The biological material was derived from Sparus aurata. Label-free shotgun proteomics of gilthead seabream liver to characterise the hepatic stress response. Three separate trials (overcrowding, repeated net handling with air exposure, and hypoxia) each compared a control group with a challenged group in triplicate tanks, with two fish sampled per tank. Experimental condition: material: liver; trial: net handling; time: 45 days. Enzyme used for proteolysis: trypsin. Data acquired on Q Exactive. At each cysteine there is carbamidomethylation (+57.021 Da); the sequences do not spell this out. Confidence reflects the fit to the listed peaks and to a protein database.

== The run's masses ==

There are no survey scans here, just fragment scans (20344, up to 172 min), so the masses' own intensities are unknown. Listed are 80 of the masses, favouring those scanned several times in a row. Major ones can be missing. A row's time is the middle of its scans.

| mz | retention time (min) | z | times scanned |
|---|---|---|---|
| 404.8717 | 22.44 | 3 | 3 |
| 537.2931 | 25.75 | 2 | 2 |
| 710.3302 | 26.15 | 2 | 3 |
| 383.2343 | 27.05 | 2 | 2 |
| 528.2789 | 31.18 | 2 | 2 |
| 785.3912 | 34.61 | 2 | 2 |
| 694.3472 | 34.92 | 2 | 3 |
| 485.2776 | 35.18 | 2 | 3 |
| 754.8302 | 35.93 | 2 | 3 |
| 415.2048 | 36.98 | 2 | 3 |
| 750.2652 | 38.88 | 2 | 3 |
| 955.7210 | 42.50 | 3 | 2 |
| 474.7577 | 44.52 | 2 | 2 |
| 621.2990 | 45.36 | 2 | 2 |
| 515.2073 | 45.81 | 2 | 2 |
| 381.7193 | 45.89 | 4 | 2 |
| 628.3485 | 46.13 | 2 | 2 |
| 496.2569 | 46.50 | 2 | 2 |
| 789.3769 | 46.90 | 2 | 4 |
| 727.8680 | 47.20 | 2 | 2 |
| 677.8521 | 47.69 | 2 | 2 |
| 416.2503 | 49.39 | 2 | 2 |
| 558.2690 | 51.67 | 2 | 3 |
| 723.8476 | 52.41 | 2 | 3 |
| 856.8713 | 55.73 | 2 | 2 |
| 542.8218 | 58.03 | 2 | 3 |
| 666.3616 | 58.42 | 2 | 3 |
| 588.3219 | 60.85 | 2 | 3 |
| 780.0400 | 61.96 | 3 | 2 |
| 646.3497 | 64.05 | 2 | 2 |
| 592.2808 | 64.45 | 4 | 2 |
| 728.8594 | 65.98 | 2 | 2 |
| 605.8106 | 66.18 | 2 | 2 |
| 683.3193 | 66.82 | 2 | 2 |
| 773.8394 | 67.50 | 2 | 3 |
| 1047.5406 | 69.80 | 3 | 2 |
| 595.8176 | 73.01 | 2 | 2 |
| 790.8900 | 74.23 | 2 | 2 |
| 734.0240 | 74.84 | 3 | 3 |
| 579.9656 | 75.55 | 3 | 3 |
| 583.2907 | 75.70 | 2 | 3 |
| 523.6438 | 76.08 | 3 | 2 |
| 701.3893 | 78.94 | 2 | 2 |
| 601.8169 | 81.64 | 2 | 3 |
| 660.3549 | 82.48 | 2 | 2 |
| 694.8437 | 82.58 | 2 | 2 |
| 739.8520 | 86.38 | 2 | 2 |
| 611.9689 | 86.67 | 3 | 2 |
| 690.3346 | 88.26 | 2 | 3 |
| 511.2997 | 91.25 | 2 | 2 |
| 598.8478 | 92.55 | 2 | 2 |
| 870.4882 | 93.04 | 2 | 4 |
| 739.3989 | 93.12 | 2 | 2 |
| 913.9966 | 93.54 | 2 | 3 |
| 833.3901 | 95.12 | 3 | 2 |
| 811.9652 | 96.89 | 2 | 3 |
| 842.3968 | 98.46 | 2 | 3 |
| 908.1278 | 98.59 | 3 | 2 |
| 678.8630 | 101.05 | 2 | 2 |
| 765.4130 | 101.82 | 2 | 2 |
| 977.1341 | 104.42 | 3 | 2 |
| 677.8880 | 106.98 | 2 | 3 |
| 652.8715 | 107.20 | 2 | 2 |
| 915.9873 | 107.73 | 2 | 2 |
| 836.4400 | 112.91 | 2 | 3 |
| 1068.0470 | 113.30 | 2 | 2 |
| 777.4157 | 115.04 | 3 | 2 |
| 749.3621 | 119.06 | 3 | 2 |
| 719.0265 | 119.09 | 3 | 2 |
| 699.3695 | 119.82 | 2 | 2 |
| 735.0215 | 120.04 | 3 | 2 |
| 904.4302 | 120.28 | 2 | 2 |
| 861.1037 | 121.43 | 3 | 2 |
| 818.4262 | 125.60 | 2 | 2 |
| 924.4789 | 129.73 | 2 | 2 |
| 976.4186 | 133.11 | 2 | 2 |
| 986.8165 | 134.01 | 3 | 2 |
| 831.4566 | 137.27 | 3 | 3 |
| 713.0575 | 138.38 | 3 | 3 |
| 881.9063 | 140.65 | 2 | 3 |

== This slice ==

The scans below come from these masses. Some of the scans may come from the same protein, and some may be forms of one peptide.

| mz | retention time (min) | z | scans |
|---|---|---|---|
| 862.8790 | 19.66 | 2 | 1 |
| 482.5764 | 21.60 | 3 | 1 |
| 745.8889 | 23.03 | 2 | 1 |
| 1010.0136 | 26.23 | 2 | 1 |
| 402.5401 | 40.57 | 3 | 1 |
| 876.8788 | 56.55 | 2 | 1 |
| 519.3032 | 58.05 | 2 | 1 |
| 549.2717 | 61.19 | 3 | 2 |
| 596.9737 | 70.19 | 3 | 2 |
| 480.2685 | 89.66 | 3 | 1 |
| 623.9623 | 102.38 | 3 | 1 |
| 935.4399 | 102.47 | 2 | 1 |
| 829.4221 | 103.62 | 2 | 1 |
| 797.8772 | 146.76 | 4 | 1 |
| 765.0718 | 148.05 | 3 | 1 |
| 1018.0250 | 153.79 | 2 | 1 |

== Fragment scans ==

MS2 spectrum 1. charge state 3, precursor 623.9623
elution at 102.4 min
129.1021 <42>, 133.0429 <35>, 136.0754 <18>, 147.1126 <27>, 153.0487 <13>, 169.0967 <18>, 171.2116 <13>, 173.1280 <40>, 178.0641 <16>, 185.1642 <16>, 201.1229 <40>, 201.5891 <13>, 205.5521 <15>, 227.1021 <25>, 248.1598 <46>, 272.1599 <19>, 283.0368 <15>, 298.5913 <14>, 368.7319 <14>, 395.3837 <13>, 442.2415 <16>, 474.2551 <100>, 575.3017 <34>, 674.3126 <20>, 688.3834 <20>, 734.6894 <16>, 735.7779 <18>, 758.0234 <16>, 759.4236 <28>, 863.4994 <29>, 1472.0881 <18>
Interpreted peaks: {"147.1126": "y1 +K", "248.1598": "y2 +T", "474.2551": "y4 +PE", "575.3017": "y5 +T", "688.3834": "y6 +L", "759.4236": "y7 +A", "129.1021": "y1-H2O", "674.3126": "b6-H2O", "133.0429": "C(cam) immonium"}
Peptide matches: {"QSDFLTVCCALTPETK": "90%"}
From: Glyoxylate reductase/hydroxypyruvate reductase (grhprb, A0A671UIE2)

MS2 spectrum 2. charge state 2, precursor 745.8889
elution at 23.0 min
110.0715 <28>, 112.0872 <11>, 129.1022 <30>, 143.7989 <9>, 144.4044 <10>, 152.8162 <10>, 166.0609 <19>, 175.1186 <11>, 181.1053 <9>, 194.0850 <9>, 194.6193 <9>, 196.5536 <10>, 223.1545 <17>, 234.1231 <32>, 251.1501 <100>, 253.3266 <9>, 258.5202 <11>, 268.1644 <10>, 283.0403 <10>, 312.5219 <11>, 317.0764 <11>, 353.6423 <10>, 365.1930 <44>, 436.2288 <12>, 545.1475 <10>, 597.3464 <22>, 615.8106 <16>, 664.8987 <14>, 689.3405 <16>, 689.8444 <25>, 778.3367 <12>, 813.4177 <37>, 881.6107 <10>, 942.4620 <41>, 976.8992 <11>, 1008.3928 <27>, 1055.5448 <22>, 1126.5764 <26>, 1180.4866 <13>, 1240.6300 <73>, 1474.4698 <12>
Interpreted peaks: {"175.1186": "y1 +R", "597.3464": "y5", "813.4177": "y7 +SE", "942.4620": "y8 +E", "1055.5448": "y9 +I", "1126.5764": "y10 +A", "1240.6300": "y11 +N", "689.3405": "y12++ +H", "251.1501": "b2 +LH", "365.1930": "b3 +N", "436.2288": "b4 +A", "223.1545": "a2", "110.0715": "H immonium", "112.0872": "R-NH3 immonium", "689.8444": "y12++ 13C"}
Peptide matches: {"LHNAIESEHTLAR": "99%"}
From: H/ACA ribonucleoprotein complex subunit DKC1 (dkc1, A0A671YGE6)

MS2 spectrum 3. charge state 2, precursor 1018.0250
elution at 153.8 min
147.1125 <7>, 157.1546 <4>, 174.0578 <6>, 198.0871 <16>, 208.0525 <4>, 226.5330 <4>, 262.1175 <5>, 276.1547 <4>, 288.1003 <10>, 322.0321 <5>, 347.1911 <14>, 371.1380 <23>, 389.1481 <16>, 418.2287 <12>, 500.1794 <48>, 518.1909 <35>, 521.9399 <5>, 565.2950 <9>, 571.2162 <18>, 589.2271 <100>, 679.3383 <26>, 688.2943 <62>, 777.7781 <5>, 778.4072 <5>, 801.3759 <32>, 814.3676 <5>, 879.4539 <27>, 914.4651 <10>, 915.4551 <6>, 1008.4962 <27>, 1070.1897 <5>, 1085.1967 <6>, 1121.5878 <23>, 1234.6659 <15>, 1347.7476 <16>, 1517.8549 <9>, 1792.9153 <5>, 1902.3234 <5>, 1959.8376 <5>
Interpreted peaks: {"147.1125": "y1 +K", "276.1547": "y2 +E", "347.1911": "y3 +A", "418.2287": "y4 +A", "565.2950": "y5 +F", "679.3383": "y6 +N", "778.4072": "y7 +V", "879.4539": "y8 +T", "1008.4962": "y9 +E", "1121.5878": "y10 +L", "1234.6659": "y11 +L", "1347.7476": "y12 +L", "1517.8549": "y14 +AV", "174.0578": "b1 +(ac)-M", "288.1003": "b2 +N", "389.1481": "b3 +T", "518.1909": "b4 +E", "589.2271": "b5 +A", "688.2943": "b6 +V", "801.3759": "b7 +L", "914.4651": "b8 +L", "371.1380": "b3-H2O", "500.1794": "b4-H2O", "571.2162": "b5-H2O", "262.1175": "internal NF"}
Peptide matches: {"(ac)-MNTEAVLLLETVNFAAEK": "99%"}
From: Guanosine-3',5'-bis(diphosphate) 3'-pyrophosphohydrolase MESH1 (HDDC3, A0A671U510)

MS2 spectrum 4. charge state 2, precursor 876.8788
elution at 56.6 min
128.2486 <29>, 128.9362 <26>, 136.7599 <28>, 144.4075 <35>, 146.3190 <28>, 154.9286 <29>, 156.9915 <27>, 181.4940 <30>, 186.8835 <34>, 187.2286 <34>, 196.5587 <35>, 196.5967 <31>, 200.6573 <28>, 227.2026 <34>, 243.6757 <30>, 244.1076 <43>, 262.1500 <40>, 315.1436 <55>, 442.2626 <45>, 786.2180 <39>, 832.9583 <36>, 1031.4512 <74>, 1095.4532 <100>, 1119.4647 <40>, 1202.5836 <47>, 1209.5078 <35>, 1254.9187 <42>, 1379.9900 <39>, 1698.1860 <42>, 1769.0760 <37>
Interpreted peaks: no assignments
Peptide matches: none found

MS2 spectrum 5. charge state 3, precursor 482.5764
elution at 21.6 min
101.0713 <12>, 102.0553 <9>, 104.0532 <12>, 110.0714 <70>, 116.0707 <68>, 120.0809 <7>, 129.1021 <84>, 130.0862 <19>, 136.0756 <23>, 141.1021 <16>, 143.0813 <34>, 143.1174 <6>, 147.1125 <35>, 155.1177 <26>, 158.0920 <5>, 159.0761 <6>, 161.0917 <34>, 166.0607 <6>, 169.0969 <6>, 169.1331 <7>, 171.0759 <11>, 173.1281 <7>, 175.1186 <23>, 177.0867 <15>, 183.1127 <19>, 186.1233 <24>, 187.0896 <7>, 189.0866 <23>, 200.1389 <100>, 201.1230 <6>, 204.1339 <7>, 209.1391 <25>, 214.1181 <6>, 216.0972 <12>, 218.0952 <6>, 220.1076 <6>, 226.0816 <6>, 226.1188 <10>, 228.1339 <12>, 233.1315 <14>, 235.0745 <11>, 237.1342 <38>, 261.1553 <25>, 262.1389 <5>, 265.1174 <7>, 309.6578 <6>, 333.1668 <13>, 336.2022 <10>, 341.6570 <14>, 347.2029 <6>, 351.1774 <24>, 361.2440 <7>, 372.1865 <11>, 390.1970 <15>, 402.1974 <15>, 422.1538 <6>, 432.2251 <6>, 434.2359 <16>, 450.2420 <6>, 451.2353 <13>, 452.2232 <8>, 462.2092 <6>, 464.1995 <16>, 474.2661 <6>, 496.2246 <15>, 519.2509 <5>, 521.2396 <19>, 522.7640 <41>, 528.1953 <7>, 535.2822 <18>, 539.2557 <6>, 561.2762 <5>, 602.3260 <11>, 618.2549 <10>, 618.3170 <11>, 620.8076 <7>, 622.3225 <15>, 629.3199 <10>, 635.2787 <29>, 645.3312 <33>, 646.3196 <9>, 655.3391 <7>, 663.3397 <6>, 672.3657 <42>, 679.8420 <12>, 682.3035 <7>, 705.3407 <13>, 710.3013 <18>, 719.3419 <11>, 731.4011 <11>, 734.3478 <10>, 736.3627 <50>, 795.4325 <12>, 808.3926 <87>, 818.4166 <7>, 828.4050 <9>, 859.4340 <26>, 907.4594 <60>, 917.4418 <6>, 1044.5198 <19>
Interpreted peaks: {"177.0867": "y2 +SA", "645.3312": "y7", "808.3926": "y8 +Y", "907.4594": "y9 +V", "629.3199": "y12++ +NVH", "679.8420": "y13++ +T", "189.0866": "b2 +ST", "402.1974": "b4 +NV", "539.2557": "b5 +H", "1044.5198": "b9", "522.7640": "b9++", "159.0761": "y2-H2O", "620.8076": "y12-NH3++", "171.0759": "b2-H2O", "161.0917": "a2", "216.0972": "internal GAS", "226.1188": "internal PGA", "336.2022": "internal VHV", "351.1774": "internal NVH", "450.2420": "internal NVHV", "452.2232": "internal TNVH", "110.0714": "H immonium", "136.0756": "Y immonium"}
Peptide matches: {"STNVHVYSRPGASA": "99%"}
From: Catalase (CAT, M9P0A8)

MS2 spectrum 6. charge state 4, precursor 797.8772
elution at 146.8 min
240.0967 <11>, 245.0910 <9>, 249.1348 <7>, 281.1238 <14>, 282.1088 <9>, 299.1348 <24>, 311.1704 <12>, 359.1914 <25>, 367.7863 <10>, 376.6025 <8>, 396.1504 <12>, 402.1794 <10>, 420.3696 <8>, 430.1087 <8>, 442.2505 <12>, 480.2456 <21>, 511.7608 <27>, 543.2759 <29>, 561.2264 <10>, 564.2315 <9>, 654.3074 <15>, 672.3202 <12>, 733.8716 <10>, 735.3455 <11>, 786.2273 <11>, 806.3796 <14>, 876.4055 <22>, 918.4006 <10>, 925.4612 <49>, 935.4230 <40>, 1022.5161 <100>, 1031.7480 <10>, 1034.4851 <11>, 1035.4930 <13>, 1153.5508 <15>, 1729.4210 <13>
Interpreted peaks: {"359.1914": "y3 +PDK", "543.2759": "y5 +PS", "672.3202": "y6 +E", "925.4612": "y9 +PGV", "1022.5161": "y10 +P", "511.7608": "y10++", "1153.5508": "y11 +M", "311.1704": "b3 +NPV", "735.3455": "b6 +NYF", "806.3796": "b7 +A", "935.4230": "b8 +E", "1034.4851": "b9 +V", "654.3074": "y6-H2O", "918.4006": "b8-NH3", "281.1238": "internal PSN-H2O", "299.1348": "internal PSN", "480.2456": "internal PPGVE", "1035.4930": "b9 13C"}
Peptide matches: {"NPVNYFAEVEQLAFDPSNMPPGVEPSPDK": "90%"}
From: Catalase (CAT, M9P0A8)

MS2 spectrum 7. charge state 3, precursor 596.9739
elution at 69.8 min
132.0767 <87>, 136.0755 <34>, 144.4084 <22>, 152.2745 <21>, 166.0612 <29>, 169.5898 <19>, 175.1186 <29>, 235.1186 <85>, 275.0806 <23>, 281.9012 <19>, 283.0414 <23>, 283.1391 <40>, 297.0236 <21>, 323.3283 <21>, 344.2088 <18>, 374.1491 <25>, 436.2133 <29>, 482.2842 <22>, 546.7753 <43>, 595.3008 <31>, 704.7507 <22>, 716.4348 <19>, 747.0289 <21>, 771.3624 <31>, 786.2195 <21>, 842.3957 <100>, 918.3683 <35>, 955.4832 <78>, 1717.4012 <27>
Interpreted peaks: {"175.1186": "y1 +R", "771.3624": "y7", "842.3957": "y8 +A", "955.4832": "y9 +I", "546.7753": "y10++ +H", "595.3008": "y11++ +P", "275.0806": "b2 +NC", "374.1491": "b3 +V", "136.0755": "Y immonium"}
Peptide matches: {"NCVILPHIASASYSTR": "99%"}
From: Glyoxylate reductase/hydroxypyruvate reductase (grhprb, A0A671UIE2)

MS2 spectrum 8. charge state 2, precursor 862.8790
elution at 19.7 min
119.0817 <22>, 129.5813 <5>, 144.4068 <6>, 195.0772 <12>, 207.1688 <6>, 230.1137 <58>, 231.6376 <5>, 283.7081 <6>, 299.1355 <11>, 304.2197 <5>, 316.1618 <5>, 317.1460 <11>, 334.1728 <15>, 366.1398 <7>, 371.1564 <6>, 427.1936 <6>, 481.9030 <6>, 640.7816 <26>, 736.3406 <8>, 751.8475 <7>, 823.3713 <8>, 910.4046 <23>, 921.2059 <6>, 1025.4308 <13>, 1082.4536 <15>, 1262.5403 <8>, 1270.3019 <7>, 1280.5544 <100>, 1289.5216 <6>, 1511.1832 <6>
Interpreted peaks: {"736.3406": "y6", "823.3713": "y7 +S", "910.4046": "y8 +S", "1025.4308": "y9 +D", "1082.4536": "y10 +G", "1280.5544": "y12 +PT", "640.7816": "y12++", "230.1137": "b2 +TQ", "317.1460": "b3 +S", "1262.5403": "y12-H2O", "299.1355": "b3-H2O", "427.1936": "b4-H2O", "371.1564": "internal PTGD"}
Peptide matches: {"TQSQPTGDSSSCSVQR": "99%"}
From: NACHT, LRR and PYD domains-containing protein 5-like (LOC115590254, A0A671TNV9)

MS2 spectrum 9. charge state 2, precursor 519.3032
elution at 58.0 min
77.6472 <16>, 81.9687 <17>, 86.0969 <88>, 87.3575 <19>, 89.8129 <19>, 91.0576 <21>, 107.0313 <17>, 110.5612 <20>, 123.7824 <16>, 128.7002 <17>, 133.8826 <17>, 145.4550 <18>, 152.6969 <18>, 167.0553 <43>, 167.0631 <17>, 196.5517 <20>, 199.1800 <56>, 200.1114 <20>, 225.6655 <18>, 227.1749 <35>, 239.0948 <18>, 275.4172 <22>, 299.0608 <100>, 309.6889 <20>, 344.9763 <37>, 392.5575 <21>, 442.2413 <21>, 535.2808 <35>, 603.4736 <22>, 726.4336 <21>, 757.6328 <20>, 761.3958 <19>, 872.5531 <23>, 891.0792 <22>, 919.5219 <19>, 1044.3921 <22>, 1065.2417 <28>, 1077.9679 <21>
Interpreted peaks: {"535.2808": "y5", "227.1749": "b2 +LL", "199.1800": "a2", "86.0969": "L/I immonium"}
Peptide matches: {"LLIYTASTR": "90%"}
From: Ig-like domain-containing protein (A0A671TI55)

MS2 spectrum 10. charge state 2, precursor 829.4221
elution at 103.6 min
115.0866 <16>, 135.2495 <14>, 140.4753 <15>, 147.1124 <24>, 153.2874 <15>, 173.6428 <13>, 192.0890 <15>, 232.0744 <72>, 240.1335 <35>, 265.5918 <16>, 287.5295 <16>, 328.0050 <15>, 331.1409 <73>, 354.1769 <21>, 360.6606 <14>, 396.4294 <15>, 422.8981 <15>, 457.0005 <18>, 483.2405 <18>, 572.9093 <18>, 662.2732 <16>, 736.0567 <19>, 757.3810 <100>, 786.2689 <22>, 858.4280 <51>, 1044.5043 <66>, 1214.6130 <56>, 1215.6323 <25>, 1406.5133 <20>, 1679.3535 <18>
Interpreted peaks: {"147.1124": "y1 +K", "757.3810": "y7", "858.4280": "y8 +T", "1044.5043": "y9 +W", "1214.6130": "y11 +GL", "232.0744": "b2 +AC", "331.1409": "b3 +V", "483.2405": "b5-H2O", "354.1769": "internal PQQ"}
Peptide matches: {"ACVLGLWTPQQAEGK": "99%"}
From: Zgc:152830 (zgc:152830, A0A671U9K6)

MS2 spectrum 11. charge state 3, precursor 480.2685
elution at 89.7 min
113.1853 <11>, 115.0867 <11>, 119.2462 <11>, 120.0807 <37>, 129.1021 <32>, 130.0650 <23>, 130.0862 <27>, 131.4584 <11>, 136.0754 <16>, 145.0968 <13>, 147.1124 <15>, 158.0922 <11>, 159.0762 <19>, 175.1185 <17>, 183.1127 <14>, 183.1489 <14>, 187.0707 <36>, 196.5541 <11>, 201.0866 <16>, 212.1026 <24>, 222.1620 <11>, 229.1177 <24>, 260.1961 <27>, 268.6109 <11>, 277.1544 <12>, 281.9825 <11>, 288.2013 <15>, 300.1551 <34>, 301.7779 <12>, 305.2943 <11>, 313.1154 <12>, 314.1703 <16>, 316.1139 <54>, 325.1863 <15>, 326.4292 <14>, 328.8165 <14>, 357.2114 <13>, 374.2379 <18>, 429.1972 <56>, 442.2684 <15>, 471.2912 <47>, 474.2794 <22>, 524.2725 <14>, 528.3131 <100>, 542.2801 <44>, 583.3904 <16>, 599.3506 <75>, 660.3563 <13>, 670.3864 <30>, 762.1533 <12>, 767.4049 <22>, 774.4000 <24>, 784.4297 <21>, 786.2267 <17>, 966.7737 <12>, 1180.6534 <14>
Interpreted peaks: {"147.1124": "y1 +K", "260.1961": "y2 +L", "374.2379": "y3 +N", "471.2912": "y4 +P", "528.3131": "y5 +G", "599.3506": "y6 +A", "670.3864": "y7 +A", "784.4297": "y8 +N", "229.1177": "b2 +ID", "300.1551": "b3 +A", "429.1972": "b4 +E", "542.2801": "b5 +L", "129.1021": "y1-H2O", "130.0862": "y1-NH3", "357.2114": "y3-NH3", "767.4049": "y8-NH3", "524.2725": "b5-H2O", "159.0762": "internal DA-CO", "187.0707": "internal DA", "201.0866": "internal AE", "212.1026": "internal PN", "314.1703": "internal AEL", "316.1139": "internal DAE", "325.1863": "internal PNL"}
Peptide matches: {"IDAELLNAAGPNLK": "99%"}
From: Glyoxylate reductase/hydroxypyruvate reductase (grhprb, A0A671UIE2)

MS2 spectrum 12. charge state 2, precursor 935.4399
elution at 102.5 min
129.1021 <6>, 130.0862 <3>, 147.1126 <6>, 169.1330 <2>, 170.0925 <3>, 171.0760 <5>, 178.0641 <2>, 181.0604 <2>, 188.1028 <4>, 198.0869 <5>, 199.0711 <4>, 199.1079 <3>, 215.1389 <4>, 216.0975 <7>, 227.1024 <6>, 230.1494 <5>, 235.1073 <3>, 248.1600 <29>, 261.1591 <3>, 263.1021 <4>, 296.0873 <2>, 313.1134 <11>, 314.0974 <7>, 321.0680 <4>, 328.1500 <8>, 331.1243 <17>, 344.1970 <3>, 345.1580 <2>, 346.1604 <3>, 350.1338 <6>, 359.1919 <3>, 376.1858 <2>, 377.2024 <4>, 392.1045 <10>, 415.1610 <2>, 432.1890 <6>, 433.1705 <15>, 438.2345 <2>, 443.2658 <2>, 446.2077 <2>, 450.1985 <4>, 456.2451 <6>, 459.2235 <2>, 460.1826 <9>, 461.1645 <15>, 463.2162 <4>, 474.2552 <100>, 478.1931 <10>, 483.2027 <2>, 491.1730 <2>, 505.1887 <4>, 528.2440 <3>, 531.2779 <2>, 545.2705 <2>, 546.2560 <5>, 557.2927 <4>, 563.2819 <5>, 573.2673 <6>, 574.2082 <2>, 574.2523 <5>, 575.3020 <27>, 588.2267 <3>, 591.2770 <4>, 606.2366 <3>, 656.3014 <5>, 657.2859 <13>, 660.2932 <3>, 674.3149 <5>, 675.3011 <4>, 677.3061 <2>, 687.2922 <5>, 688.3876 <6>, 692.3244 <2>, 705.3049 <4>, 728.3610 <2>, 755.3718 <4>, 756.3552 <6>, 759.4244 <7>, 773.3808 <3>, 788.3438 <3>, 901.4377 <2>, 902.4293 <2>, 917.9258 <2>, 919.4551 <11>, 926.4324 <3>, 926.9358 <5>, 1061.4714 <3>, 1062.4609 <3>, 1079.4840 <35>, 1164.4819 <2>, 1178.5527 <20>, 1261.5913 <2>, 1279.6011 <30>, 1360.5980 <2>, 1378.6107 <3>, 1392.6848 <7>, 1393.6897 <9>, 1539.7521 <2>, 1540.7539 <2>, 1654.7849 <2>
The same neutral mass as scan 1, in a different charge state and at about the same time. The peaks in common include that scan's y1, y2, y4, y5, y6 and y7.
Interpreted peaks: {"147.1126": "y1 +K", "248.1600": "y2 +T", "377.2024": "y3 +E", "474.2552": "y4 +P", "575.3020": "y5 +T", "688.3876": "y6 +L", "759.4244": "y7 +A", "919.4551": "y8 +C", "1079.4840": "y9 +C", "1178.5527": "y10 +V", "1279.6011": "y11 +T", "1392.6848": "y12 +L", "1539.7521": "y13 +F", "1654.7849": "y14 +D", "216.0975": "b2 +QS", "331.1243": "b3 +D", "478.1931": "b4 +F", "591.2770": "b5 +L", "692.3244": "b6 +T", "129.1021": "y1-H2O", "130.0862": "y1-NH3", "230.1494": "y2-H2O", "359.1919": "y3-H2O", "456.2451": "y4-H2O", "557.2927": "y5-H2O", "901.4377": "y8-H2O", "902.4293": "y8-NH3", "1061.4714": "y9-H2O", "1062.4609": "y9-NH3", "1261.5913": "y11-H2O", "198.0869": "b2-H2O", "199.0711": "b2-NH3", "313.1134": "b3-H2O", "314.0974": "b3-NH3", "460.1826": "b4-H2O", "461.1645": "b4-NH3", "573.2673": "b5-H2O", "574.2523": "b5-NH3", "674.3149": "b6-H2O", "675.3011": "b6-NH3", "773.3808": "b7-H2O", "1164.4819": "b10-H2O", "1378.6107": "b12-H2O", "188.1028": "a2", "450.1985": "a4", "563.2819": "a5", "926.4324": "parent-H2O++", "199.1079": "internal TP", "215.1389": "internal LT", "227.1024": "internal PE", "235.1073": "internal DF-CO", "261.1591": "internal FL", "263.1021": "internal DF", "321.0680": "internal CC", "328.1500": "internal TPE", "345.1580": "internal CAL", "350.1338": "internal SDF", "376.1858": "internal DFL", "392.1045": "internal CCA", "446.2077": "internal CALT", "463.2162": "internal SDFL", "491.1730": "internal VCCA", "505.1887": "internal CCAL", "926.9358": "parent-H2O++ 13C", "1393.6897": "y12 13C", "1540.7539": "y13 13C"}
Peptide matches: {"QSDFLTVCCALTPETK": "99%"}
From: Glyoxylate reductase/hydroxypyruvate reductase (grhprb, A0A671UIE2)

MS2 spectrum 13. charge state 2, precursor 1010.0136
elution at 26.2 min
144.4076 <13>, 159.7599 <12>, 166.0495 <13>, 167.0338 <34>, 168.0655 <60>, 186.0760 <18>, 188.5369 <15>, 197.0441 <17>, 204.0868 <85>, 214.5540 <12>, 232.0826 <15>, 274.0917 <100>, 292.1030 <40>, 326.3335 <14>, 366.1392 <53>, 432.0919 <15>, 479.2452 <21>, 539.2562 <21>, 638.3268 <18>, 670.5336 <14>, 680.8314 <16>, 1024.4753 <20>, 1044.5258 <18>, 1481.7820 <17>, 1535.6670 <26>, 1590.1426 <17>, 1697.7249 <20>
Interpreted peaks: {"479.2452": "y5", "539.2562": "b5", "638.3268": "b6 +V", "1044.5258": "b9 +YSR"}
Peptide matches: {"STNVHVYSRPGASAISASSK": "60%", "another sequence or form": "40%"}
From: Catalase (CAT, M9P0A8), if the peptide is right

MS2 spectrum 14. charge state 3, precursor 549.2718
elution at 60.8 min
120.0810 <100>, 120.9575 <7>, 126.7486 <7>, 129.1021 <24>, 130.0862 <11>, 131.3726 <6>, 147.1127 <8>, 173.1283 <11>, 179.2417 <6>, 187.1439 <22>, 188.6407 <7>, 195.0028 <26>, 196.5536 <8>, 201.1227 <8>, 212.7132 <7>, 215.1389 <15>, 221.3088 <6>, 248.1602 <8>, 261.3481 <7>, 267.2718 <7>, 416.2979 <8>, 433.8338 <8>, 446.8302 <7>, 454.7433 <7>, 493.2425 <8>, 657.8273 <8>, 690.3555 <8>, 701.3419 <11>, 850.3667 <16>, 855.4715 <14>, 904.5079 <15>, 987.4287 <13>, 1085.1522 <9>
Interpreted peaks: {"147.1127": "y1 +K", "248.1602": "y2 +T", "493.2425": "y4 +MN", "850.3667": "y7 +NEN", "987.4287": "y8 +H", "657.8273": "y11++ +LLT", "701.3419": "y12++ +S", "129.1021": "y1-H2O", "130.0862": "y1-NH3", "173.1283": "internal SL-CO", "187.1439": "internal LT-CO", "201.1227": "internal SL", "215.1389": "internal LT", "120.0810": "F immonium"}
Peptide matches: {"FPSLLTHNENMNTK": "99%"}
From: Ribosomal protein (RPL10A, A0A671YH18)

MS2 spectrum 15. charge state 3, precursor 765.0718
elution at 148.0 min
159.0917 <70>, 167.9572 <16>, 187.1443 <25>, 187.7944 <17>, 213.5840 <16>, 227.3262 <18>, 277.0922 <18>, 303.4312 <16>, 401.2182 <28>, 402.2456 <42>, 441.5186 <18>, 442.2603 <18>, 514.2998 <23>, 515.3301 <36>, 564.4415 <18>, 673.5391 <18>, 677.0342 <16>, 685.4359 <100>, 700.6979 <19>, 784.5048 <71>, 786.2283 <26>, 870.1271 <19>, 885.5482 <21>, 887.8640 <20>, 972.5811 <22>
Interpreted peaks: {"402.2456": "y4", "515.3301": "y5 +L", "685.4359": "y7 +GI", "784.5048": "y8 +V", "885.5482": "y9 +T", "972.5811": "y10 +S", "401.2182": "b3 +TLW", "514.2998": "b4 +L", "187.1443": "a2", "159.0917": "W immonium"}
Peptide matches: {"TLWLCGYELANSTVGILGLGR": "90%"}
From: Glyoxylate reductase/hydroxypyruvate reductase (grhprb, A0A671UIE2)

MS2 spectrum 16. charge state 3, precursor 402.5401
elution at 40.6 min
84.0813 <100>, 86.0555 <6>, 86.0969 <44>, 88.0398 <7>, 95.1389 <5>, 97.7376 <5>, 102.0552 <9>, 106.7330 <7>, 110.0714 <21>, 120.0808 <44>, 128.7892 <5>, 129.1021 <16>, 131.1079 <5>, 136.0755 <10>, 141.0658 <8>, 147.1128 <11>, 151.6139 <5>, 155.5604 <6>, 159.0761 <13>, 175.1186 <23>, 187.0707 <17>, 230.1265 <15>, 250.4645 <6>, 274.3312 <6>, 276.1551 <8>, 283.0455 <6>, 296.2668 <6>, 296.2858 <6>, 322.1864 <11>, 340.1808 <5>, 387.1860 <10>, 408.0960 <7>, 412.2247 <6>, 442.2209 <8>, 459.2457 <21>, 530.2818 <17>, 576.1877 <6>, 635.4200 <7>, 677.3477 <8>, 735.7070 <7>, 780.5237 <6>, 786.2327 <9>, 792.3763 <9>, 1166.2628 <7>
Interpreted peaks: {"175.1186": "y1 +R", "322.1864": "y2 +F", "459.2457": "y3 +H", "230.1265": "y3++", "530.2818": "y4 +A", "677.3477": "y5 +F", "792.3763": "y6 +D", "442.2209": "y3-NH3", "84.0813": "K-NH3 immonium", "88.0398": "D immonium", "102.0552": "E immonium", "110.0714": "H immonium", "120.0808": "F immonium"}
Peptide matches: {"KGEVDFAHFR": "99%"}
From: Zgc:64106 (zgc:64106, A0A671U413)

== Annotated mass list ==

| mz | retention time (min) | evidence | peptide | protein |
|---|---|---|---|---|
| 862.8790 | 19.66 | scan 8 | TQSQPTGDSSSCSVQR | NACHT, LRR and PYD domains-containing protein 5-like (A0A671TNV9) |
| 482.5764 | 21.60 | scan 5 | STNVHVYSRPGASA | CAT |
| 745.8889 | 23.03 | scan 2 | LHNAIESEHTLAR | dkc1 |
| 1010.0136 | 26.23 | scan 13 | STNVHVYSRPGASAISASSK (uncertain) | CAT, if the peptide is right |
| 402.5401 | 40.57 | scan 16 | KGEVDFAHFR | Zgc:64106 (A0A671U413) |
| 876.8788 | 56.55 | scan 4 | unknown | - |
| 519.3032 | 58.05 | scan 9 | LLIYTASTR | Ig-like domain-containing protein (A0A671TI55) |
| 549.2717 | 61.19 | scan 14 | FPSLLTHNENMNTK | RPL10A |
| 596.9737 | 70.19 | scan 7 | NCVILPHIASASYSTR | grhprb |
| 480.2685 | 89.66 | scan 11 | IDAELLNAAGPNLK | grhprb |
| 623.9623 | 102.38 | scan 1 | QSDFLTVCCALTPETK | grhprb |
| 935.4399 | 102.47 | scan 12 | QSDFLTVCCALTPETK | grhprb |
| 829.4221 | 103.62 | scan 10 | ACVLGLWTPQQAEGK | Zgc:152830 (A0A671U9K6) |
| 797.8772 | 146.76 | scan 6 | NPVNYFAEVEQLAFDPSNMPPGVEPSPDK | CAT |
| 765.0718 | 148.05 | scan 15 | TLWLCGYELANSTVGILGLGR | grhprb |
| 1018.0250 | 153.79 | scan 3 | (ac)-MNTEAVLLLETVNFAAEK | HDDC3 |

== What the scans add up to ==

- Scans 1, 7, 11, 12 and 15: 4 peptides of Glyoxylate reductase/hydroxypyruvate reductase (grhprb, A0A671UIE2). These scans cover residues 94-107, 181-201, 246-261 and 325-340 of its 366 residues.
- Scans 5 and 6: 2 peptides of Catalase (CAT, M9P0A8). These scans cover residues 321-349 and 509-522 of its 529 residues. Scan 13 may belong here too.